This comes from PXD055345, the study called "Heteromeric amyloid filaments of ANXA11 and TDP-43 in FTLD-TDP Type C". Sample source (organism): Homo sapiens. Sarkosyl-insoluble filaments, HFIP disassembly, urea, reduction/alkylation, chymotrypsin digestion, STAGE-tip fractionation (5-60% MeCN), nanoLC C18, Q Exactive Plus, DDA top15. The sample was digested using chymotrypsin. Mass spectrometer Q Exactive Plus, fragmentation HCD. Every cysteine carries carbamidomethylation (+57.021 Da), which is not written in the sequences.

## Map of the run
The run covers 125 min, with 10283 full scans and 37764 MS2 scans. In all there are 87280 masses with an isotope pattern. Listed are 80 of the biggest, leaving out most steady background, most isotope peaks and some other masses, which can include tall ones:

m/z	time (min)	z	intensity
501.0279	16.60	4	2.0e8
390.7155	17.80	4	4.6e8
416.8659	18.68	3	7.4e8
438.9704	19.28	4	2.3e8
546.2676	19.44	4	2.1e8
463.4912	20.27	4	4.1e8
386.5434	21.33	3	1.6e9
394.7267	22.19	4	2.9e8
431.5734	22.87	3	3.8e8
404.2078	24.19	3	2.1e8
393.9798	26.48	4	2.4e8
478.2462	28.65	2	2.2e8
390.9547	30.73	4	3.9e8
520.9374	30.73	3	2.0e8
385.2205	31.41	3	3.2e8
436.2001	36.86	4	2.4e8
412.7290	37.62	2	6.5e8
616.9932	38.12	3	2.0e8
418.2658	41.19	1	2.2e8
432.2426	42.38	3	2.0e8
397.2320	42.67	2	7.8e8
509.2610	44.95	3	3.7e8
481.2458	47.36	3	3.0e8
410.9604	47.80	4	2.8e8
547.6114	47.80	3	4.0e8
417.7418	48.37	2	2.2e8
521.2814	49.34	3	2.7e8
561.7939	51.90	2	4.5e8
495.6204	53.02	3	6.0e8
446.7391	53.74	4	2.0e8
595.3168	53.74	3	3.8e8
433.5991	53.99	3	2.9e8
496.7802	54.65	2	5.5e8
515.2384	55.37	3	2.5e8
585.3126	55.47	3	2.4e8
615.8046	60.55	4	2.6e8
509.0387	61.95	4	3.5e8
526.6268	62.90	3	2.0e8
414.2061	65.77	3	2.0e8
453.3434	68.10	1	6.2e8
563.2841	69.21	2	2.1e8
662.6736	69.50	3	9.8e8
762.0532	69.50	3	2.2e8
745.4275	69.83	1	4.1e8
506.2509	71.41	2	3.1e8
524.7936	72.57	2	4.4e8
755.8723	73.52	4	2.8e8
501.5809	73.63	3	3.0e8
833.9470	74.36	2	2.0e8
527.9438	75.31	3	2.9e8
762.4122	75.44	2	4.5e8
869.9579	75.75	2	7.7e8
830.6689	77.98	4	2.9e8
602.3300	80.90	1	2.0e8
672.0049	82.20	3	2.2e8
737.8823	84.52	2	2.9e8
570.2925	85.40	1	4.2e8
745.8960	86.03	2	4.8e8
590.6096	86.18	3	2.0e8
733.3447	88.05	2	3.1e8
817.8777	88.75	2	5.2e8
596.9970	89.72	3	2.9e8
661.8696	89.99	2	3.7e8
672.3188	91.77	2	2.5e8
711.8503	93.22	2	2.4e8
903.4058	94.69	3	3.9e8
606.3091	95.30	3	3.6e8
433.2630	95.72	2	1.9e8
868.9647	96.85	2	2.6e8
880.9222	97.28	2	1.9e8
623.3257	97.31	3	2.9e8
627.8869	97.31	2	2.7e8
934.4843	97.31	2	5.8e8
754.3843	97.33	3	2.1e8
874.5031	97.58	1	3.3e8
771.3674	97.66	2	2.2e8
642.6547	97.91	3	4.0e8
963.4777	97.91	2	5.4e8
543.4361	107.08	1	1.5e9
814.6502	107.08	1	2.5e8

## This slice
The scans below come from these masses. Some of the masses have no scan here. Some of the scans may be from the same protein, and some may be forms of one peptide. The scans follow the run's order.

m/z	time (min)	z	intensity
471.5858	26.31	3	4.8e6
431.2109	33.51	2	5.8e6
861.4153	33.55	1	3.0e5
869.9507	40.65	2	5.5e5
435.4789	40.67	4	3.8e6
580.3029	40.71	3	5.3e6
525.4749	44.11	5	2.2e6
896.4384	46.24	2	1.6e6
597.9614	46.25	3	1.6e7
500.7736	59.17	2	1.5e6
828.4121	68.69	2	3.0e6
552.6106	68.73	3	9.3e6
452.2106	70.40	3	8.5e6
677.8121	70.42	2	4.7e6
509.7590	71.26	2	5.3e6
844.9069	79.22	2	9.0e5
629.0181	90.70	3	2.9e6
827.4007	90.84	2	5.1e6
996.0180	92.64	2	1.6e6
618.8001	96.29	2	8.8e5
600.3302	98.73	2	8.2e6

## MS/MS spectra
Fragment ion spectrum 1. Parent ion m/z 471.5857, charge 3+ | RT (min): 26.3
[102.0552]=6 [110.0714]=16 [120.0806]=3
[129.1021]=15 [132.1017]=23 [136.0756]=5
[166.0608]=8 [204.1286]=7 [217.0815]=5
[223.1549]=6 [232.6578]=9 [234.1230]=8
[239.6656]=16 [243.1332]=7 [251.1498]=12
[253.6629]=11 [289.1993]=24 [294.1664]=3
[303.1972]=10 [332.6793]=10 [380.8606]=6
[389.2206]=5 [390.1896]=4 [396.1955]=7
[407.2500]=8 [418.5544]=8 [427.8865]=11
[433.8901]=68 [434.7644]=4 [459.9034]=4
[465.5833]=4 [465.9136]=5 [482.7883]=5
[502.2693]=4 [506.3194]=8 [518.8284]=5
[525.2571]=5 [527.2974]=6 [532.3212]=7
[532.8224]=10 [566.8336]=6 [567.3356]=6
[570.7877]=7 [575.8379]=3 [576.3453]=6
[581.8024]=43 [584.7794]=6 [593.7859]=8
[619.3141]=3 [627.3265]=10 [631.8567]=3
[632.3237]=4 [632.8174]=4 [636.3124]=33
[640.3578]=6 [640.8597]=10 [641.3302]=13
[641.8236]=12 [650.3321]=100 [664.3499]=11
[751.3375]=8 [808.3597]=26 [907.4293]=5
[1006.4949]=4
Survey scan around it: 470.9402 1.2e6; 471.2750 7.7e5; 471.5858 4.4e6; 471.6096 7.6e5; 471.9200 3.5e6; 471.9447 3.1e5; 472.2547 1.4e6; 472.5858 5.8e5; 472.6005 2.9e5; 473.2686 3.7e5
Annotation:
- y1+, 132.10
- y5+, 636.31
- y6+, 751.34
- y7+, 808.36
- y8+, 907.43
- y9+, 1006.49
- y10++, 581.80
- y11++, 650.33
- y11+++, 433.89
- b2+, 251.15
- b3+, 407.25
- b3++, 204.13
- b4+, 506.32
- b4++, 253.66
- b5++, 303.20
- b7++, 389.22
- b11++, 641.33
- y11-NH3++, 641.82
- b9-NH3++, 502.27
- b11-H2O++, 632.32
- b11-NH3++, 632.82
- a2+, 223.15
- prec-H2O+++, 465.58
- prec-NH3+++, 465.91
- HR internal, 294.17
- imm H, 110.07
Possible peptides: {"LHRVVGDSRCTL": 0.99}
Source protein: Acetyl-coenzyme A synthetase 2-like, mitochondrial (ACSS1, Q9NUB1)

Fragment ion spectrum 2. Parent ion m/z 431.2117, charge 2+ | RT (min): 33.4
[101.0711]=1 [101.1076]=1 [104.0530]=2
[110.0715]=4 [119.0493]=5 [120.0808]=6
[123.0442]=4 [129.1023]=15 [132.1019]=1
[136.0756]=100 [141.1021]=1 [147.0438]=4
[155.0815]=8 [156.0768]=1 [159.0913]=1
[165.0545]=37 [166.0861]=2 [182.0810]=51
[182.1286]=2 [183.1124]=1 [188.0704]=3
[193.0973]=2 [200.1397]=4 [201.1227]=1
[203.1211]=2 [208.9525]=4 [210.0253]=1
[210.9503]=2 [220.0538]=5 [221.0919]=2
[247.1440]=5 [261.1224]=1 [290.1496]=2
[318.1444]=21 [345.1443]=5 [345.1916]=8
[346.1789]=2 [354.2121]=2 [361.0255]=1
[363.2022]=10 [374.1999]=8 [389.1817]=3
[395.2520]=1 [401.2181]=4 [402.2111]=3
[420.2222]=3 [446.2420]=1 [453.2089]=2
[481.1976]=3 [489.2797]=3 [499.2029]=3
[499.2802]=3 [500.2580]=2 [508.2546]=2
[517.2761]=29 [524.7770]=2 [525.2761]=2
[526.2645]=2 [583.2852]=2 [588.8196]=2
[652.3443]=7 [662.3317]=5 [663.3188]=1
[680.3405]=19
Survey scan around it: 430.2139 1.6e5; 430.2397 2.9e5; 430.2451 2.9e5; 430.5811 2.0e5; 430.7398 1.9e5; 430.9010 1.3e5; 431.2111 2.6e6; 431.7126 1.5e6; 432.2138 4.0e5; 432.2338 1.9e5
Annotation:
- y1+, 182.08
- y2+, 345.14
- b2+, 200.14
- b3+, 363.20
- b5+, 517.28
- b6+, 680.34
- b2-H2O+, 182.13
- b2-NH3+, 183.11
- b3-H2O+, 345.19
- b3-NH3+, 346.18
- b6-H2O+, 662.33
- b6-NH3+, 663.32
- a1+, 101.11
- a5+, 489.28
- a6+, 652.34
- PG internal, 155.08
- GY-CO internal, 193.10
- GY internal, 221.09
- YP internal, 261.12
- YPG internal, 318.14
- AYPG internal, 389.18
- imm Y, 136.08
Possible peptides: {"KAYPGYY": 0.85}
Source protein: Acetyl-coenzyme A synthetase 2-like, mitochondrial (ACSS1, Q9NUB1)

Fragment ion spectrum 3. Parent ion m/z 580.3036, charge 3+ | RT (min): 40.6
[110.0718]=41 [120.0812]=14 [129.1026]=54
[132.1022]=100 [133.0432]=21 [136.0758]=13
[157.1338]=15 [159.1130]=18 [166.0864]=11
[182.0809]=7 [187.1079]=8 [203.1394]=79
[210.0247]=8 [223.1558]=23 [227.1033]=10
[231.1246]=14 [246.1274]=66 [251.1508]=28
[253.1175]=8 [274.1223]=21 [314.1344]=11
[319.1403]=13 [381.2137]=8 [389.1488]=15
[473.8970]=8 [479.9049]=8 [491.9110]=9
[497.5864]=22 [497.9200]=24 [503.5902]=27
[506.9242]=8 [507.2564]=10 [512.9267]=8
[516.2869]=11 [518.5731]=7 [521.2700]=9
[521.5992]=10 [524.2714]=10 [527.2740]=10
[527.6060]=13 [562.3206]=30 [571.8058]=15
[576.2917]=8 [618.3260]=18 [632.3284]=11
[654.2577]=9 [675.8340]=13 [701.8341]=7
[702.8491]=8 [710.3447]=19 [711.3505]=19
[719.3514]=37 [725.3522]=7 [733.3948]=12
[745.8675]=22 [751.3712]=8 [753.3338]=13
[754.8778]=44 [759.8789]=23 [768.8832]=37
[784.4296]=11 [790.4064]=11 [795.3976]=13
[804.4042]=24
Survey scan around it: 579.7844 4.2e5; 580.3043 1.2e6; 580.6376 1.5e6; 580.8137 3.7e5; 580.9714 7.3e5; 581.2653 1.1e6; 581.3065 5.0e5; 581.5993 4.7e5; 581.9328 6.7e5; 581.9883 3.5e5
Annotation:
- y1+, 132.10
- y2+, 203.14
- y13++, 733.39
- b2+, 274.12
- b3+, 389.15
- b6+, 753.33
- b11++, 675.83
- b12++, 719.35
- b13++, 768.88
- b14++, 804.40
- b12-H2O++, 710.34
- b13-H2O++, 759.88
- b14-H2O++, 795.40
- a1+, 133.04
- a2+, 246.13
- SV-CO internal, 159.11
- SV internal, 187.11
- PE internal, 227.10
- SPE internal, 314.13
- imm H, 110.07
Possible peptides: {"CLDQHVRKSPESVAL": 0.99}
Source protein: Acetyl-coenzyme A synthetase 2-like, mitochondrial (ACSS1, Q9NUB1)

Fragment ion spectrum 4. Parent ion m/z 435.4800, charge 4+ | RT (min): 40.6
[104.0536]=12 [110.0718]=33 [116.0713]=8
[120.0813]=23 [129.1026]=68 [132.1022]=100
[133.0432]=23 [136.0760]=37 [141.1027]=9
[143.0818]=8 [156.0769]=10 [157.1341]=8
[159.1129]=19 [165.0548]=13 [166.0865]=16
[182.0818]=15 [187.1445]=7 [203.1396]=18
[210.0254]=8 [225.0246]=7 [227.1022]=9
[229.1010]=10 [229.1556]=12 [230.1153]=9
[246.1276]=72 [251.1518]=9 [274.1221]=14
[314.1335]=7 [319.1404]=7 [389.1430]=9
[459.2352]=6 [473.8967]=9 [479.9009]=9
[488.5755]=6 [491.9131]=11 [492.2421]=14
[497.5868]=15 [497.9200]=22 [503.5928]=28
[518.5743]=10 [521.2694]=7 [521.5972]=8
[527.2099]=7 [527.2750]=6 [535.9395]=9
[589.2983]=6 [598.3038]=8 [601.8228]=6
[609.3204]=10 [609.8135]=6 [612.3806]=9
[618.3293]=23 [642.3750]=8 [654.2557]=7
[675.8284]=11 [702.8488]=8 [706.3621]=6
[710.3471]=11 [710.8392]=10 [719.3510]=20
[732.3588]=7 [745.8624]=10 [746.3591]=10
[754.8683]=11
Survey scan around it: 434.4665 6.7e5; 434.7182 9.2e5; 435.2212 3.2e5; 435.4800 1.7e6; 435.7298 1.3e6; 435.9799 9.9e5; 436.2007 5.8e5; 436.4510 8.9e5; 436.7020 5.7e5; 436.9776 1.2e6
Same neutral mass as scan 3, in a different charge state and at about the same time. Shared peaks include scan 3's b2+, b3+, b11++, b12++, y1+ and y2+.
Annotation:
- y1+, 132.10
- y2+, 203.14
- b2+, 274.12
- b3+, 389.14
- b5+, 654.26
- b11++, 675.83
- b12++, 719.35
- b12+++, 479.90
- b12-H2O++, 710.35
- b12-NH3++, 710.84
- a1+, 133.04
- a2+, 246.13
- SPE internal, 314.13
- imm H, 110.07
Possible peptides: {"CLDQHVRKSPESVAL": 0.99}
Source protein: Acetyl-coenzyme A synthetase 2-like, mitochondrial (ACSS1, Q9NUB1)

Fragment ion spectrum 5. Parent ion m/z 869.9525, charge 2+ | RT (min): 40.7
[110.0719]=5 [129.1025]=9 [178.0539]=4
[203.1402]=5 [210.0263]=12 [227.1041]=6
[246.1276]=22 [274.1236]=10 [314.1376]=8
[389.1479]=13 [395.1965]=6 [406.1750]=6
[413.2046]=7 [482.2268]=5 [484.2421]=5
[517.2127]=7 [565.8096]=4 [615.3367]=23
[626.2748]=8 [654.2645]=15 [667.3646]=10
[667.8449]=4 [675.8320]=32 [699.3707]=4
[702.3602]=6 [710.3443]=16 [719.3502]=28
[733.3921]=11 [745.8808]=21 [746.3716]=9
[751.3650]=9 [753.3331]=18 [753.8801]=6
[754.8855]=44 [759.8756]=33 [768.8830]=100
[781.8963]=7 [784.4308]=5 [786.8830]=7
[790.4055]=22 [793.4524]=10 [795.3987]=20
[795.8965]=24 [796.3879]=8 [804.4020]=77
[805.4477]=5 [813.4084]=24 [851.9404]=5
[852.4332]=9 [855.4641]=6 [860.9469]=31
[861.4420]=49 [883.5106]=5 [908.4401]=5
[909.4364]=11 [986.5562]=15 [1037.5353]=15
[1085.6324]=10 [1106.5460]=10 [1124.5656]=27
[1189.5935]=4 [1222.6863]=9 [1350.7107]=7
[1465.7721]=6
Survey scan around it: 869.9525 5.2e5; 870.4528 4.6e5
Same neutral mass as scan 4, in a different charge state and at about the same time. Shared peaks include scan 4's b2+, b3+, b5+, b11++, b12++ and y2+.
Annotation:
- y2+, 203.14
- y6+, 615.34
- y7+, 702.36
- y9+, 986.56
- y10+, 1085.63
- y11+, 1222.69
- y13+, 1465.77
- y13++, 733.39
- b2+, 274.12
- b3+, 389.15
- b4+, 517.21
- b5+, 654.26
- b6+, 753.33
- b7+, 909.44
- b8+, 1037.54
- b9+, 1124.57
- b11++, 675.83
- b12++, 719.35
- b13++, 768.88
- b14++, 804.40
- y12-NH3++, 667.36
- b9-H2O+, 1106.55
- b12-H2O++, 710.34
- b13-H2O++, 759.88
- b14-H2O++, 795.40
- b14-NH3++, 795.90
- a2+, 246.13
- a5+, 626.27
- prec-H2O++, 860.95
- prec-NH3++, 861.44
- PE internal, 227.10
- SPE internal, 314.14
- PESV internal, 413.20
- PESVA internal, 484.24
- imm H, 110.07
Possible peptides: {"CLDQHVRKSPESVAL": 0.99}
Source protein: Acetyl-coenzyme A synthetase 2-like, mitochondrial (ACSS1, Q9NUB1)

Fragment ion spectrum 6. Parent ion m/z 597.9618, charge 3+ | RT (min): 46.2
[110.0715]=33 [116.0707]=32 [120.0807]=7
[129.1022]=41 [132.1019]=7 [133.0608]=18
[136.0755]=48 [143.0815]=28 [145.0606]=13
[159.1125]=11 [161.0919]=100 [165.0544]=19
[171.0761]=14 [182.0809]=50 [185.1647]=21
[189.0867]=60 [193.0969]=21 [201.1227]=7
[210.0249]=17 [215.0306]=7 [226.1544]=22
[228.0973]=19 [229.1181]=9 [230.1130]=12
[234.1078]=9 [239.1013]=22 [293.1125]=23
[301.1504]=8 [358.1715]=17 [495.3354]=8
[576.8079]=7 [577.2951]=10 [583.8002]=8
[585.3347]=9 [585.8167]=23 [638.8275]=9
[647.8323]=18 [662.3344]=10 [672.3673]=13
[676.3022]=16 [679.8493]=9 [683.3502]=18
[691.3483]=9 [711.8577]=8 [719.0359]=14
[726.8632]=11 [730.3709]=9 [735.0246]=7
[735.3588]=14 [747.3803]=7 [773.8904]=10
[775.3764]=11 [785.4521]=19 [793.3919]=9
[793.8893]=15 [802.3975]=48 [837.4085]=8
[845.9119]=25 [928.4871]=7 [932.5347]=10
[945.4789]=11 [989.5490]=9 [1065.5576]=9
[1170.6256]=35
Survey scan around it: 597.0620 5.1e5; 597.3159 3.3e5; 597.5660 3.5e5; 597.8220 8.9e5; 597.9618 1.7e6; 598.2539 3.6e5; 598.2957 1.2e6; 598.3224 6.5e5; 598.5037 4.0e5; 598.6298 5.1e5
Annotation:
- y1+, 182.08
- y2+, 239.10
- y6+, 676.30
- y7+, 775.38
- y9+, 945.48
- y11+, 1170.63
- y11++, 585.82
- y13++, 679.85
- y14++, 730.37
- y15++, 773.89
- y16++, 802.40
- y17++, 845.91
- b2+, 189.09
- y11-H2O++, 576.81
- y16-H2O++, 793.39
- y16-NH3++, 793.89
- b2-H2O+, 171.08
- b3-H2O+, 228.10
- a2+, 161.09
- SG internal, 145.06
- PK internal, 226.15
- TQ internal, 230.11
- TQA internal, 301.15
- TQAG internal, 358.17
- imm H, 110.07
- imm Y, 136.08
Possible peptides: {"TSGSTGMPKGIVHTQAGY": 0.99}
Source protein: Acetyl-coenzyme A synthetase 2-like, mitochondrial (ACSS1, Q9NUB1)

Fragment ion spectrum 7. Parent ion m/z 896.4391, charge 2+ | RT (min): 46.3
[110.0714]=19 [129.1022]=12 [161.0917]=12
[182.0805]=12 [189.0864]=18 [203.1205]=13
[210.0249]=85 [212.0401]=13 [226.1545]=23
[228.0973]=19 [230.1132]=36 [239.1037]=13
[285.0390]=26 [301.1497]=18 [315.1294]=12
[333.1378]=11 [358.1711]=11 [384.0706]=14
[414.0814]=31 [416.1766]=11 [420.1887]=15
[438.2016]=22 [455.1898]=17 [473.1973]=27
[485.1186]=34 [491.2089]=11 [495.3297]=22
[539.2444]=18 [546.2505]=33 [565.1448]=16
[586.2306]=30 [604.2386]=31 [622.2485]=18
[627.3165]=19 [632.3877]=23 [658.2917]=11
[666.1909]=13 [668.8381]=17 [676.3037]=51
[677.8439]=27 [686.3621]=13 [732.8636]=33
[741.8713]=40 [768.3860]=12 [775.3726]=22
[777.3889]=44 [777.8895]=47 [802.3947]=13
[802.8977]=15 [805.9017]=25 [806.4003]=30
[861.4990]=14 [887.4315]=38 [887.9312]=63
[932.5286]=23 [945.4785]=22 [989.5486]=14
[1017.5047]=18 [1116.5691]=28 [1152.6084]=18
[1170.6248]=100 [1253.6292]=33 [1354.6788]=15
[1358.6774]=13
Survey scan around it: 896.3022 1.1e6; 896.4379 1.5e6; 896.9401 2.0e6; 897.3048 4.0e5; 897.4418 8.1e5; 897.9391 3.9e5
The same neutral mass as scan 6, in a different charge state and at about the same time. Recurring here: scan 6's b2+, y1+, y2+, y6+, y7+, y9+, y11+ and y16++.
Annotation:
- y1+, 182.08
- y2+, 239.10
- y4+, 438.20
- y5+, 539.24
- y6+, 676.30
- y7+, 775.37
- y9+, 945.48
- y11+, 1170.62
- y13+, 1358.68
- y16++, 802.39
- b2+, 189.09
- b4+, 333.14
- b6+, 491.21
- b7+, 622.25
- b11+, 1017.50
- b12+, 1116.57
- b13+, 1253.63
- b13++, 627.32
- b14+, 1354.68
- b14++, 677.84
- b15++, 741.87
- b16++, 777.39
- b17++, 805.90
- y4-H2O+, 420.19
- y6-H2O+, 658.29
- y11-H2O+, 1152.61
- b3-H2O+, 228.10
- b4-H2O+, 315.13
- b5-H2O+, 416.18
- b6-H2O+, 473.20
- b7-H2O+, 604.24
- b14-H2O++, 668.84
- b15-H2O++, 732.86
- b16-H2O++, 768.39
- a2+, 161.09
- prec-H2O++, 887.43
- prec-NH3++, 887.93
- PK internal, 226.15
- TQ internal, 230.11
- TQA internal, 301.15
- TQAG internal, 358.17
- PKGIV internal, 495.33
- PKGIVH internal, 632.39
- imm H, 110.07
- b16++ iso1, 777.89
- y16++ iso1, 802.90
- b17++ iso1, 806.40
Possible peptides: {"TSGSTGMPKGIVHTQAGY": 0.99}
Source protein: Acetyl-coenzyme A synthetase 2-like, mitochondrial (ACSS1, Q9NUB1)

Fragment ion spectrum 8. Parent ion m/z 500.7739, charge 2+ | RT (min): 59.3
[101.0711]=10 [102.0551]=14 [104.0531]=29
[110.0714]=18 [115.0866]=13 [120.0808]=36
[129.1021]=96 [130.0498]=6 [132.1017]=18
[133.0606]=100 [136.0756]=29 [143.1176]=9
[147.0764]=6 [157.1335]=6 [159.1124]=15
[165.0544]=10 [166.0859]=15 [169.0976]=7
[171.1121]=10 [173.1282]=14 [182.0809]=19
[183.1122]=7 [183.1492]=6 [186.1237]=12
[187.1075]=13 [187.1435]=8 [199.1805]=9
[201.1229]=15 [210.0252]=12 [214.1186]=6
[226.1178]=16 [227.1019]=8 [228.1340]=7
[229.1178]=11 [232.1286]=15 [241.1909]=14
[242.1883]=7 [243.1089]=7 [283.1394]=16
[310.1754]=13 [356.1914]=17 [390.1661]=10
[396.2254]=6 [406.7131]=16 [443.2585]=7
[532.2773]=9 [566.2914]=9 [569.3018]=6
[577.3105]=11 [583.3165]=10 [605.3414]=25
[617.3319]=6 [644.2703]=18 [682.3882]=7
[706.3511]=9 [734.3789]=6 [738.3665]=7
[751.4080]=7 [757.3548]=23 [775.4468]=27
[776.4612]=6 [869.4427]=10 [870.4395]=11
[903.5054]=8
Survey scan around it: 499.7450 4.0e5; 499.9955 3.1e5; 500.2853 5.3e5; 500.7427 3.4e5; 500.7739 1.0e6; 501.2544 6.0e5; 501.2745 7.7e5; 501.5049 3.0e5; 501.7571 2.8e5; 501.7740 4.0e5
Annotation:
- y1+, 133.06
- y2+, 232.13
- y5+, 532.28
- b2+, 171.11
- b3+, 228.13
- b4+, 356.19
- b6+, 583.32
- b7+, 682.39
- y2-H2O+, 214.12
- y9-H2O+, 869.44
- y9-NH3+, 870.44
- b6-NH3+, 566.29
- b8-H2O+, 751.41
- a2+, 143.12
- GGQ internal, 243.11
- imm Q, 101.07
Possible peptides: {"LGGQLNVSVN": 0.99}
Source protein: Acetyl-coenzyme A synthetase 2-like, mitochondrial (ACSS1, Q9NUB1)

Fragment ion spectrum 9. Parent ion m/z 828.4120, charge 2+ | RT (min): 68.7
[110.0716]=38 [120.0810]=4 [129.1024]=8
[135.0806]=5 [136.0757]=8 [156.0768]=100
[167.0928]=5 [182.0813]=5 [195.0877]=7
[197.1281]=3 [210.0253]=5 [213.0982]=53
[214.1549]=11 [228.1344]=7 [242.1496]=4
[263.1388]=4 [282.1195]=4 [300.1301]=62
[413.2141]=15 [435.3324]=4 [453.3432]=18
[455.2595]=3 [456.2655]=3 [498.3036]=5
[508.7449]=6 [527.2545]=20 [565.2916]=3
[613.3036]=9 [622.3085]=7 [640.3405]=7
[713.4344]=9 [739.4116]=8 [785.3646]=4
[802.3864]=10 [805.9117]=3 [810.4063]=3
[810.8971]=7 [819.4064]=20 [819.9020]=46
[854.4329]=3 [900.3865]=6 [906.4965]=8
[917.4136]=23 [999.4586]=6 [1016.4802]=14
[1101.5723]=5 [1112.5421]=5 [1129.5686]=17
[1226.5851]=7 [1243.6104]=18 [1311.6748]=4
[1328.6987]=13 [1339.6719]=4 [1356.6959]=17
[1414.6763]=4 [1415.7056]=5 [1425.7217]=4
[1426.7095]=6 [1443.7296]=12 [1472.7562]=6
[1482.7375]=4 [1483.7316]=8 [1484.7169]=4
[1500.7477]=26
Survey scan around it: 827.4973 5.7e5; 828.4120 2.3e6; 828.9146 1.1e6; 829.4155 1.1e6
Annotation:
- y1+, 156.08
- y2+, 213.10
- y3+, 300.13
- y4+, 413.21
- y5+, 527.25
- y6+, 640.34
- y7+, 739.41
- y8+, 854.43
- y13+, 1414.68
- b2+, 242.15
- b7+, 802.39
- b8+, 917.41
- b9+, 1016.48
- b9++, 508.74
- b10+, 1129.57
- b10++, 565.29
- b11+, 1243.61
- b11++, 622.31
- b12+, 1356.70
- b13+, 1443.73
- b14+, 1500.75
- y2-H2O+, 195.09
- y3-H2O+, 282.12
- b7-NH3+, 785.36
- b8-NH3+, 900.39
- b9-NH3+, 999.46
- b10-NH3+, 1112.54
- b11-NH3+, 1226.59
- b11-H2O++, 613.30
- b12-NH3+, 1339.67
- b13-H2O+, 1425.72
- b13-NH3+, 1426.71
- b14-H2O+, 1482.74
- b14-NH3+, 1483.73
- a2+, 214.15
- a10+, 1101.57
- a12+, 1328.70
- a14+, 1472.76
- prec-H2O++, 819.41
- prec-NH3++, 819.90
- IN internal, 228.13
- imm H, 110.07
Possible peptides: {"QITGRMDDVINISGH": 0.99}
Source protein: Acetyl-coenzyme A synthetase 2-like, mitochondrial (ACSS1, Q9NUB1)

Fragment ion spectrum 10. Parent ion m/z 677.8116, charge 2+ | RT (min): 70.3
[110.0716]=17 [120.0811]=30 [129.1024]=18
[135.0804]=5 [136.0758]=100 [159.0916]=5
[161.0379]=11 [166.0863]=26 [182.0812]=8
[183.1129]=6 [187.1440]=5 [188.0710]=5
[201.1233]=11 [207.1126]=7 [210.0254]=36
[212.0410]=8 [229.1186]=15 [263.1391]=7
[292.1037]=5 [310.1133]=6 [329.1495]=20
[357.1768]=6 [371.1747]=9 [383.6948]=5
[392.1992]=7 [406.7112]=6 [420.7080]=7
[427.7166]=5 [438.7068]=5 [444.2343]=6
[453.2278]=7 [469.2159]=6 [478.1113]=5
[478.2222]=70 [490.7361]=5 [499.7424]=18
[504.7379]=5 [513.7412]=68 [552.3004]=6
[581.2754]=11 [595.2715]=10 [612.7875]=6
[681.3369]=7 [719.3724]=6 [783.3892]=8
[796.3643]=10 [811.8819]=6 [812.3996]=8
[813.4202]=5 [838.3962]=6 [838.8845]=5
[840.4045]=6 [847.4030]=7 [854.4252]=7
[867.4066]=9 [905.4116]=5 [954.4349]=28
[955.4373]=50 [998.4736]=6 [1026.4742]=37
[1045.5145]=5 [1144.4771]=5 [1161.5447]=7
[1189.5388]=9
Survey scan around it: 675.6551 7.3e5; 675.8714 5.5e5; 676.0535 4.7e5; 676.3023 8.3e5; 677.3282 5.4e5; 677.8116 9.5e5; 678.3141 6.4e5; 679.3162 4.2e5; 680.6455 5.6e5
Annotation:
- y1+, 166.09
- y2+, 329.15
- y8+, 1045.51
- b3+, 310.11
- b6++, 371.17
- b7+, 840.40
- b7++, 420.71
- b8+, 955.44
- b8++, 478.22
- b9+, 1026.47
- b9++, 513.74
- b10+, 1189.54
- b10++, 595.27
- b3-H2O+, 292.10
- b8-H2O++, 469.22
- b9-H2O++, 504.74
- a9+, 998.47
- a10+, 1161.54
- imm H, 110.07
- imm F, 120.08
- imm Y, 136.08
Possible peptides: {"GDHQRFVDAYF": 0.99}
Source protein: Acetyl-coenzyme A synthetase 2-like, mitochondrial (ACSS1, Q9NUB1)

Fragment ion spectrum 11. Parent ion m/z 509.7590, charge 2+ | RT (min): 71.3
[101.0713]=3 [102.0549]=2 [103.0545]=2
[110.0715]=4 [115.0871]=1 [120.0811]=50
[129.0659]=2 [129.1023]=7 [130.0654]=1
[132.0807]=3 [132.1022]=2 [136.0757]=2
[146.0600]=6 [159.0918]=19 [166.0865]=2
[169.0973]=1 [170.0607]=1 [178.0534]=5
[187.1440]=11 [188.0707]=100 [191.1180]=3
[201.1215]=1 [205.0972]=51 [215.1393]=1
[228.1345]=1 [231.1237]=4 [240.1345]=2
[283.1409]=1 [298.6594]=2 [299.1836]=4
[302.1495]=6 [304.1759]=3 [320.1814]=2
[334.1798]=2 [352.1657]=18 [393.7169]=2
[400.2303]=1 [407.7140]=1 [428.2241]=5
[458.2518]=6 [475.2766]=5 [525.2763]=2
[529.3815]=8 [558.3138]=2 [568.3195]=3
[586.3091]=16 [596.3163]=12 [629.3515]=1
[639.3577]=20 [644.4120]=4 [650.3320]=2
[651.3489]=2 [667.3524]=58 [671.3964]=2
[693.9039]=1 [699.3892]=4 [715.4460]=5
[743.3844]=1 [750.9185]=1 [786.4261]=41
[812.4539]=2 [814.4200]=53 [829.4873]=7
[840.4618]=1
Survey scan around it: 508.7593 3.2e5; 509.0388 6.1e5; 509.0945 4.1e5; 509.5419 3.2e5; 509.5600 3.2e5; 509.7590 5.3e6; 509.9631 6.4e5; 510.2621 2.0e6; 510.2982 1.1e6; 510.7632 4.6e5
Annotation:
- y1+, 205.10
- y2+, 352.17
- b3+, 299.18
- b4+, 428.22
- b5+, 525.28
- b6+, 596.32
- b6++, 298.66
- b7+, 667.35
- b7++, 334.18
- b8+, 814.42
- b8++, 407.71
- b7-NH3+, 650.33
- a2+, 115.09
- a4+, 400.23
- a6+, 568.32
- a7+, 639.36
- a8+, 786.43
- PA internal, 169.10
- PAA internal, 240.13
- imm E, 102.05
- imm F, 120.08
- imm W, 159.09
Possible peptides: {"AAREPAAFW": 0.99}
Source protein: Acetyl-coenzyme A synthetase 2-like, mitochondrial (ACSS1, Q9NUB1)

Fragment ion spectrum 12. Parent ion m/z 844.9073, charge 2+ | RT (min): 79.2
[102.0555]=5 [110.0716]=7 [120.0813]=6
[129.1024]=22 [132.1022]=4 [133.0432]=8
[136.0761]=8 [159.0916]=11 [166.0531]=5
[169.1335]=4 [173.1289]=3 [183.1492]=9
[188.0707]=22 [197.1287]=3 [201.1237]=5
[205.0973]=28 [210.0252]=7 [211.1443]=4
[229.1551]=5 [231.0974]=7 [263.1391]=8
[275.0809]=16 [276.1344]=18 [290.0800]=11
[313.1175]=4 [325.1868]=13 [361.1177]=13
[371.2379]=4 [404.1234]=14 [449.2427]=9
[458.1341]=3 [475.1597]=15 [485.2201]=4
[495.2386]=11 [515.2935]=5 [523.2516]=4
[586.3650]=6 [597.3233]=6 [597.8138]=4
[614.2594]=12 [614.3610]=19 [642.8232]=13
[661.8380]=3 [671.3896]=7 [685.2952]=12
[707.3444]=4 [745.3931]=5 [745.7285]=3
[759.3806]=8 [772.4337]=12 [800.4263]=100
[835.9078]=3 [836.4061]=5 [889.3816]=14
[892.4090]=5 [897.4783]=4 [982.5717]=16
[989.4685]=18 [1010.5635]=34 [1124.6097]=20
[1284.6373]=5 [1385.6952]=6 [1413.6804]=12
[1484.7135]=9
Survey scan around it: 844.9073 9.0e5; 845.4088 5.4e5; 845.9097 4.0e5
Annotation:
- y1+, 205.10
- y2+, 276.13
- y7+, 889.38
- b3+, 371.24
- b5+, 515.29
- b6+, 614.36
- b7+, 671.39
- b8+, 800.43
- b9+, 897.48
- b9++, 449.24
- b10+, 1010.56
- b11+, 1124.61
- b12+, 1284.64
- b12++, 642.82
- b13+, 1413.68
- b13++, 707.34
- b14+, 1484.71
- a6+, 586.37
- a8+, 772.43
- a10+, 982.57
- prec-H2O++, 835.91
- PI-CO internal, 183.15
- PI internal, 211.14
- NC internal, 275.08
- CE internal, 290.08
- PIN internal, 325.19
- CEA internal, 361.12
- NCE internal, 404.12
- NCEA internal, 475.16
- PINC internal, 485.22
- PINCE internal, 614.26
- PINCEA internal, 685.30
- imm E, 102.06
- imm C(cam), 133.04
- imm W, 159.09
- prec-H2O++ iso1, 836.41
Possible peptides: {"RTLGSVGEPINCEAW": 0.99}
Source protein: Acetyl-coenzyme A synthetase 2-like, mitochondrial (ACSS1, Q9NUB1)

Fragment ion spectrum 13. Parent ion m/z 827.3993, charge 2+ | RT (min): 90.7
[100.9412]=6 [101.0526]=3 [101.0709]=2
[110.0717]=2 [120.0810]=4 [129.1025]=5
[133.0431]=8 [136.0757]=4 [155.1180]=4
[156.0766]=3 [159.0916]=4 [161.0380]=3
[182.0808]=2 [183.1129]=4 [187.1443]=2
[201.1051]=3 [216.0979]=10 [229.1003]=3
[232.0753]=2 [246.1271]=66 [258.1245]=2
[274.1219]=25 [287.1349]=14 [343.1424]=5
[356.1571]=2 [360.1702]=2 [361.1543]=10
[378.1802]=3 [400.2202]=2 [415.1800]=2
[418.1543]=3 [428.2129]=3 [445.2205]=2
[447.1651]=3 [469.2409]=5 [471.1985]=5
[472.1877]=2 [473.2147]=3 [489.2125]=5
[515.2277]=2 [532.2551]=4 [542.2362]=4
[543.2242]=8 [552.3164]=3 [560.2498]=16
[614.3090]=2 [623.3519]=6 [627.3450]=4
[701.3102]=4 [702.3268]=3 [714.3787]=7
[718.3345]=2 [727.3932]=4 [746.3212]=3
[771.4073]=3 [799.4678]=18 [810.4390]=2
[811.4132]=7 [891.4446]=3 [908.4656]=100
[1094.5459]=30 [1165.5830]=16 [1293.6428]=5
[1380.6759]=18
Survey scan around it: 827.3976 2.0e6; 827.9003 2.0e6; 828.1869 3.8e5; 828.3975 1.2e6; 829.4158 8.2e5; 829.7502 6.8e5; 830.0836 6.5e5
Annotation:
- y1+, 182.08
- y4+, 552.32
- y5+, 623.35
- y7+, 811.41
- y8+, 908.47
- y9+, 1094.55
- y10+, 1165.58
- y11+, 1293.64
- y12+, 1380.68
- b2+, 274.12
- b3+, 361.15
- b4+, 489.21
- b5+, 560.25
- y8-NH3+, 891.44
- b3-H2O+, 343.14
- b4-H2O+, 471.20
- b4-NH3+, 472.19
- b5-H2O+, 542.24
- b5-NH3+, 543.22
- a1+, 133.04
- a2+, 246.13
- a5+, 532.26
- SQ internal, 216.10
- AW internal, 258.12
- SQA internal, 287.13
- ISQA internal, 400.22
- SQAW internal, 473.21
- PGMART internal, 614.31
- imm Q, 101.07
- imm Y, 136.08
- imm W, 159.09
Possible peptides: {"CISQAWPGMARTIY": 0.99}
Source protein: Acetyl-coenzyme A synthetase 2-like, mitochondrial (ACSS1, Q9NUB1)

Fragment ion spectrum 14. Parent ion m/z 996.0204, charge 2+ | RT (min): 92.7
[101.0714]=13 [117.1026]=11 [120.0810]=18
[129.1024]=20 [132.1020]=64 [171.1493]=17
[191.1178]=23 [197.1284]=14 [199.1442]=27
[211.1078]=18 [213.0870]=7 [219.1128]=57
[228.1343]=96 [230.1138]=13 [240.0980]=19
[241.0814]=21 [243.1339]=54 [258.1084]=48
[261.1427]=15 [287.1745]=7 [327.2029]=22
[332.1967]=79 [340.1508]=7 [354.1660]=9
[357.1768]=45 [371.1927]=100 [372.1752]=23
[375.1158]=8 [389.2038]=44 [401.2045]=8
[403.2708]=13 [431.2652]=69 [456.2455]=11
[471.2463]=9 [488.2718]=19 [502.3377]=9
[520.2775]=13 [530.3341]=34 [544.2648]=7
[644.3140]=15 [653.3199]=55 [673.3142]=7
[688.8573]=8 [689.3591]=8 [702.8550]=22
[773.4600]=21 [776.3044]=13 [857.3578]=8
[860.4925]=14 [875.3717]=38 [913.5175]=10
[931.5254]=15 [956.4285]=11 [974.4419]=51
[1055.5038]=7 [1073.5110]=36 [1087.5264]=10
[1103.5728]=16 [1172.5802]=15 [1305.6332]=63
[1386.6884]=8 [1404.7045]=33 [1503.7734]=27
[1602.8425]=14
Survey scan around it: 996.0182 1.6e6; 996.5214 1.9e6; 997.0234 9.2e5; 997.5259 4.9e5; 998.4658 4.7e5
Annotation:
- y1+, 132.10
- y2+, 261.14
- y3+, 389.20
- y4+, 488.27
- b2+, 219.11
- b3+, 332.20
- b4+, 431.27
- b5+, 530.33
- b7+, 773.46
- b8+, 860.49
- b9+, 931.53
- b11+, 1103.57
- b13+, 1305.63
- b13++, 653.32
- b14+, 1404.70
- b14++, 702.86
- b15+, 1503.77
- b16+, 1602.84
- y2-H2O+, 243.13
- y3-H2O+, 371.19
- y3-NH3+, 372.18
- y4-NH3+, 471.25
- b9-H2O+, 913.52
- b13-H2O++, 644.31
- b14-H2O+, 1386.69
- a2+, 191.12
- a4+, 403.27
- a5+, 502.34
- VV-CO internal, 171.15
- VV internal, 199.14
- VQ internal, 228.13
- QE-CO internal, 230.11
- QE-H2O internal, 240.10
- QE internal, 258.11
- VVQ internal, 327.20
- VQE internal, 357.18
- GDSD internal, 375.12
- SDVV internal, 401.20
- VVQE internal, 456.25
- imm Q, 101.07
- imm F, 120.08
Possible peptides: {"AFIVVKDSAGDSDVVVQEL": 0.99}
Source protein: Acetyl-coenzyme A synthetase 2-like, mitochondrial (ACSS1, Q9NUB1)

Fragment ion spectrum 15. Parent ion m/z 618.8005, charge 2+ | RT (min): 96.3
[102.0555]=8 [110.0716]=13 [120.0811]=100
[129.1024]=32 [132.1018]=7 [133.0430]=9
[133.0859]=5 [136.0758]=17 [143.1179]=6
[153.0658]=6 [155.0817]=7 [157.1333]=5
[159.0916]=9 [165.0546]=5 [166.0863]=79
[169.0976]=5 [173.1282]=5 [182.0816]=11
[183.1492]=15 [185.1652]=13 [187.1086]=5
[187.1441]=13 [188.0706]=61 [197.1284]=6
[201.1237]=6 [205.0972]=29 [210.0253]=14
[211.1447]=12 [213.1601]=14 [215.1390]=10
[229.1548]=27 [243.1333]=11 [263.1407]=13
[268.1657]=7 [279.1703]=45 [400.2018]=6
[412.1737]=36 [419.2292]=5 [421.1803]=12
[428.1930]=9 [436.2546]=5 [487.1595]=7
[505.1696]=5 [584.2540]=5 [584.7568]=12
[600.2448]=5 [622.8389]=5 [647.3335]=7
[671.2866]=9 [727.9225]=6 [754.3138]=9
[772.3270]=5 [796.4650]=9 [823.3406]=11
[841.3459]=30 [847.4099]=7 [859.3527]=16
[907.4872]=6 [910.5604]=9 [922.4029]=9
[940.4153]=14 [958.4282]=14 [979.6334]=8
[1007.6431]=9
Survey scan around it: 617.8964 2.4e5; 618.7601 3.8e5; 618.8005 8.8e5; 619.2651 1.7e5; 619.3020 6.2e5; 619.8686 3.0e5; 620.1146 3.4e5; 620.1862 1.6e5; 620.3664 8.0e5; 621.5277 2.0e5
Annotation:
- y1+, 166.09
- y2+, 279.17
- b2+, 155.08
- b3+, 268.17
- b4+, 428.19
- b6+, 600.24
- b7+, 671.29
- b8+, 772.33
- b9+, 859.35
- b10+, 958.43
- b8-H2O+, 754.31
- b9-H2O+, 841.35
- b10-H2O+, 940.42
- a4+, 400.20
- imm F, 120.08
- imm C(cam), 133.04
Possible peptides: {"GPLCN[Deamidated]GATSVLF": 0.95}
Source protein: Acetyl-coenzyme A synthetase 2-like, mitochondrial (ACSS1, Q9NUB1)

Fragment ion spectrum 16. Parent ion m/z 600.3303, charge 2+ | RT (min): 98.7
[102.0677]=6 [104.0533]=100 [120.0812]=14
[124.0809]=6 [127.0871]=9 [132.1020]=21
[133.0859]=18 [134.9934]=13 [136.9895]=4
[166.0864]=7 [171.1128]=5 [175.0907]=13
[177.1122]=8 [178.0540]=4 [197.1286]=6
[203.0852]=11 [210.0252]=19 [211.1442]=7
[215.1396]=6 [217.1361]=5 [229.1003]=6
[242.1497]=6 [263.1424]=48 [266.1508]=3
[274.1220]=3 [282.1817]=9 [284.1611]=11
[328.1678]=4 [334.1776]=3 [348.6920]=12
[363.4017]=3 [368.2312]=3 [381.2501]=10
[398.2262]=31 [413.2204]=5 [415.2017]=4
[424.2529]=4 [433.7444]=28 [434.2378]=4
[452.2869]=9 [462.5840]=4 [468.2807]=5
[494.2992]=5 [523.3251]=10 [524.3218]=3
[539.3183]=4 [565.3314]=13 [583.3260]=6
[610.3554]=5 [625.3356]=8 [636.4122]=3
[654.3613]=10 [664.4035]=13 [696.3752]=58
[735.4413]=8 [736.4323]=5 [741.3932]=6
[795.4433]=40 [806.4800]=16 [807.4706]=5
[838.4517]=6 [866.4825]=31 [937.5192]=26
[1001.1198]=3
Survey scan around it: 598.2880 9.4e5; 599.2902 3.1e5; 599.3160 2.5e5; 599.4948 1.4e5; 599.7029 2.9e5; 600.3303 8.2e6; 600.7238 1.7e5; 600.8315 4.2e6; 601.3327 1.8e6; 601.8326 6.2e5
Annotation:
- y1+, 132.10
- y2+, 263.14
- y3+, 334.18
- b2+, 229.10
- b3+, 328.17
- b4+, 415.20
- b6+, 625.34
- b7+, 696.38
- b8+, 795.44
- b9+, 866.48
- b10+, 937.52
- AV internal, 171.11
- AM-CO internal, 175.09
- PV internal, 197.13
- AM internal, 203.09
- PL internal, 211.14
- AVA internal, 242.15
- PVS-H2O internal, 266.15
- AAM internal, 274.12
- PLA internal, 282.18
- PVS internal, 284.16
- PLAV internal, 381.25
- PLAVA internal, 452.29
- PVSPL internal, 494.30
- PLAVAA internal, 523.33
- PVSPLA internal, 565.33
- imm M, 104.05
Possible peptides: {"MPVSPLAVAAML": 0.99}
Source protein: Acetyl-coenzyme A synthetase 2-like, mitochondrial (ACSS1, Q9NUB1)

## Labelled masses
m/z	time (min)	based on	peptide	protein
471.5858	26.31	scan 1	LHRVVGDSRCTL	ACSS1
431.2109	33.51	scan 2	KAYPGYY	ACSS1
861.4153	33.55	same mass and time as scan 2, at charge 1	KAYPGYY	ACSS1
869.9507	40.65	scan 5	CLDQHVRKSPESVAL	ACSS1
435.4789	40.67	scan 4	CLDQHVRKSPESVAL	ACSS1
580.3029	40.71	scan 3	CLDQHVRKSPESVAL	ACSS1
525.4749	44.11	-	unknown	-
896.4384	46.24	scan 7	TSGSTGMPKGIVHTQAGY	ACSS1
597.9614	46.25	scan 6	TSGSTGMPKGIVHTQAGY	ACSS1
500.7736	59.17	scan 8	LGGQLNVSVN	ACSS1
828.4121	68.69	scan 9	QITGRMDDVINISGH	ACSS1
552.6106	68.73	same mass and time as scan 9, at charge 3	QITGRMDDVINISGH	ACSS1
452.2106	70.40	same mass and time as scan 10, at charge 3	GDHQRFVDAYF	ACSS1
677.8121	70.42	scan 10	GDHQRFVDAYF	ACSS1
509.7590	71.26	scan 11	AAREPAAFW	ACSS1
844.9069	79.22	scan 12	RTLGSVGEPINCEAW	ACSS1
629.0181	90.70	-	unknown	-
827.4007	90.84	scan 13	CISQAWPGMARTIY	ACSS1
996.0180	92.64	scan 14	AFIVVKDSAGDSDVVVQEL	ACSS1
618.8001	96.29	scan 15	GPLCN[Deamidated]GATSVLF	ACSS1
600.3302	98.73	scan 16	MPVSPLAVAAML	ACSS1

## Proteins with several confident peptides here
- Scans 1, 2, 3, 4, 5, 6, 7, 8, 9, 10, 11, 12, 13, 14, 15 and 16: 13 peptides of Acetyl-coenzyme A synthetase 2-like, mitochondrial (ACSS1, Q9NUB1). These scans cover residues 65-73, 104-128, 172-183, 294-311, 349-360, 411-425, 428-439, 498-529, 544-558 and 594-612 of its 689 residues.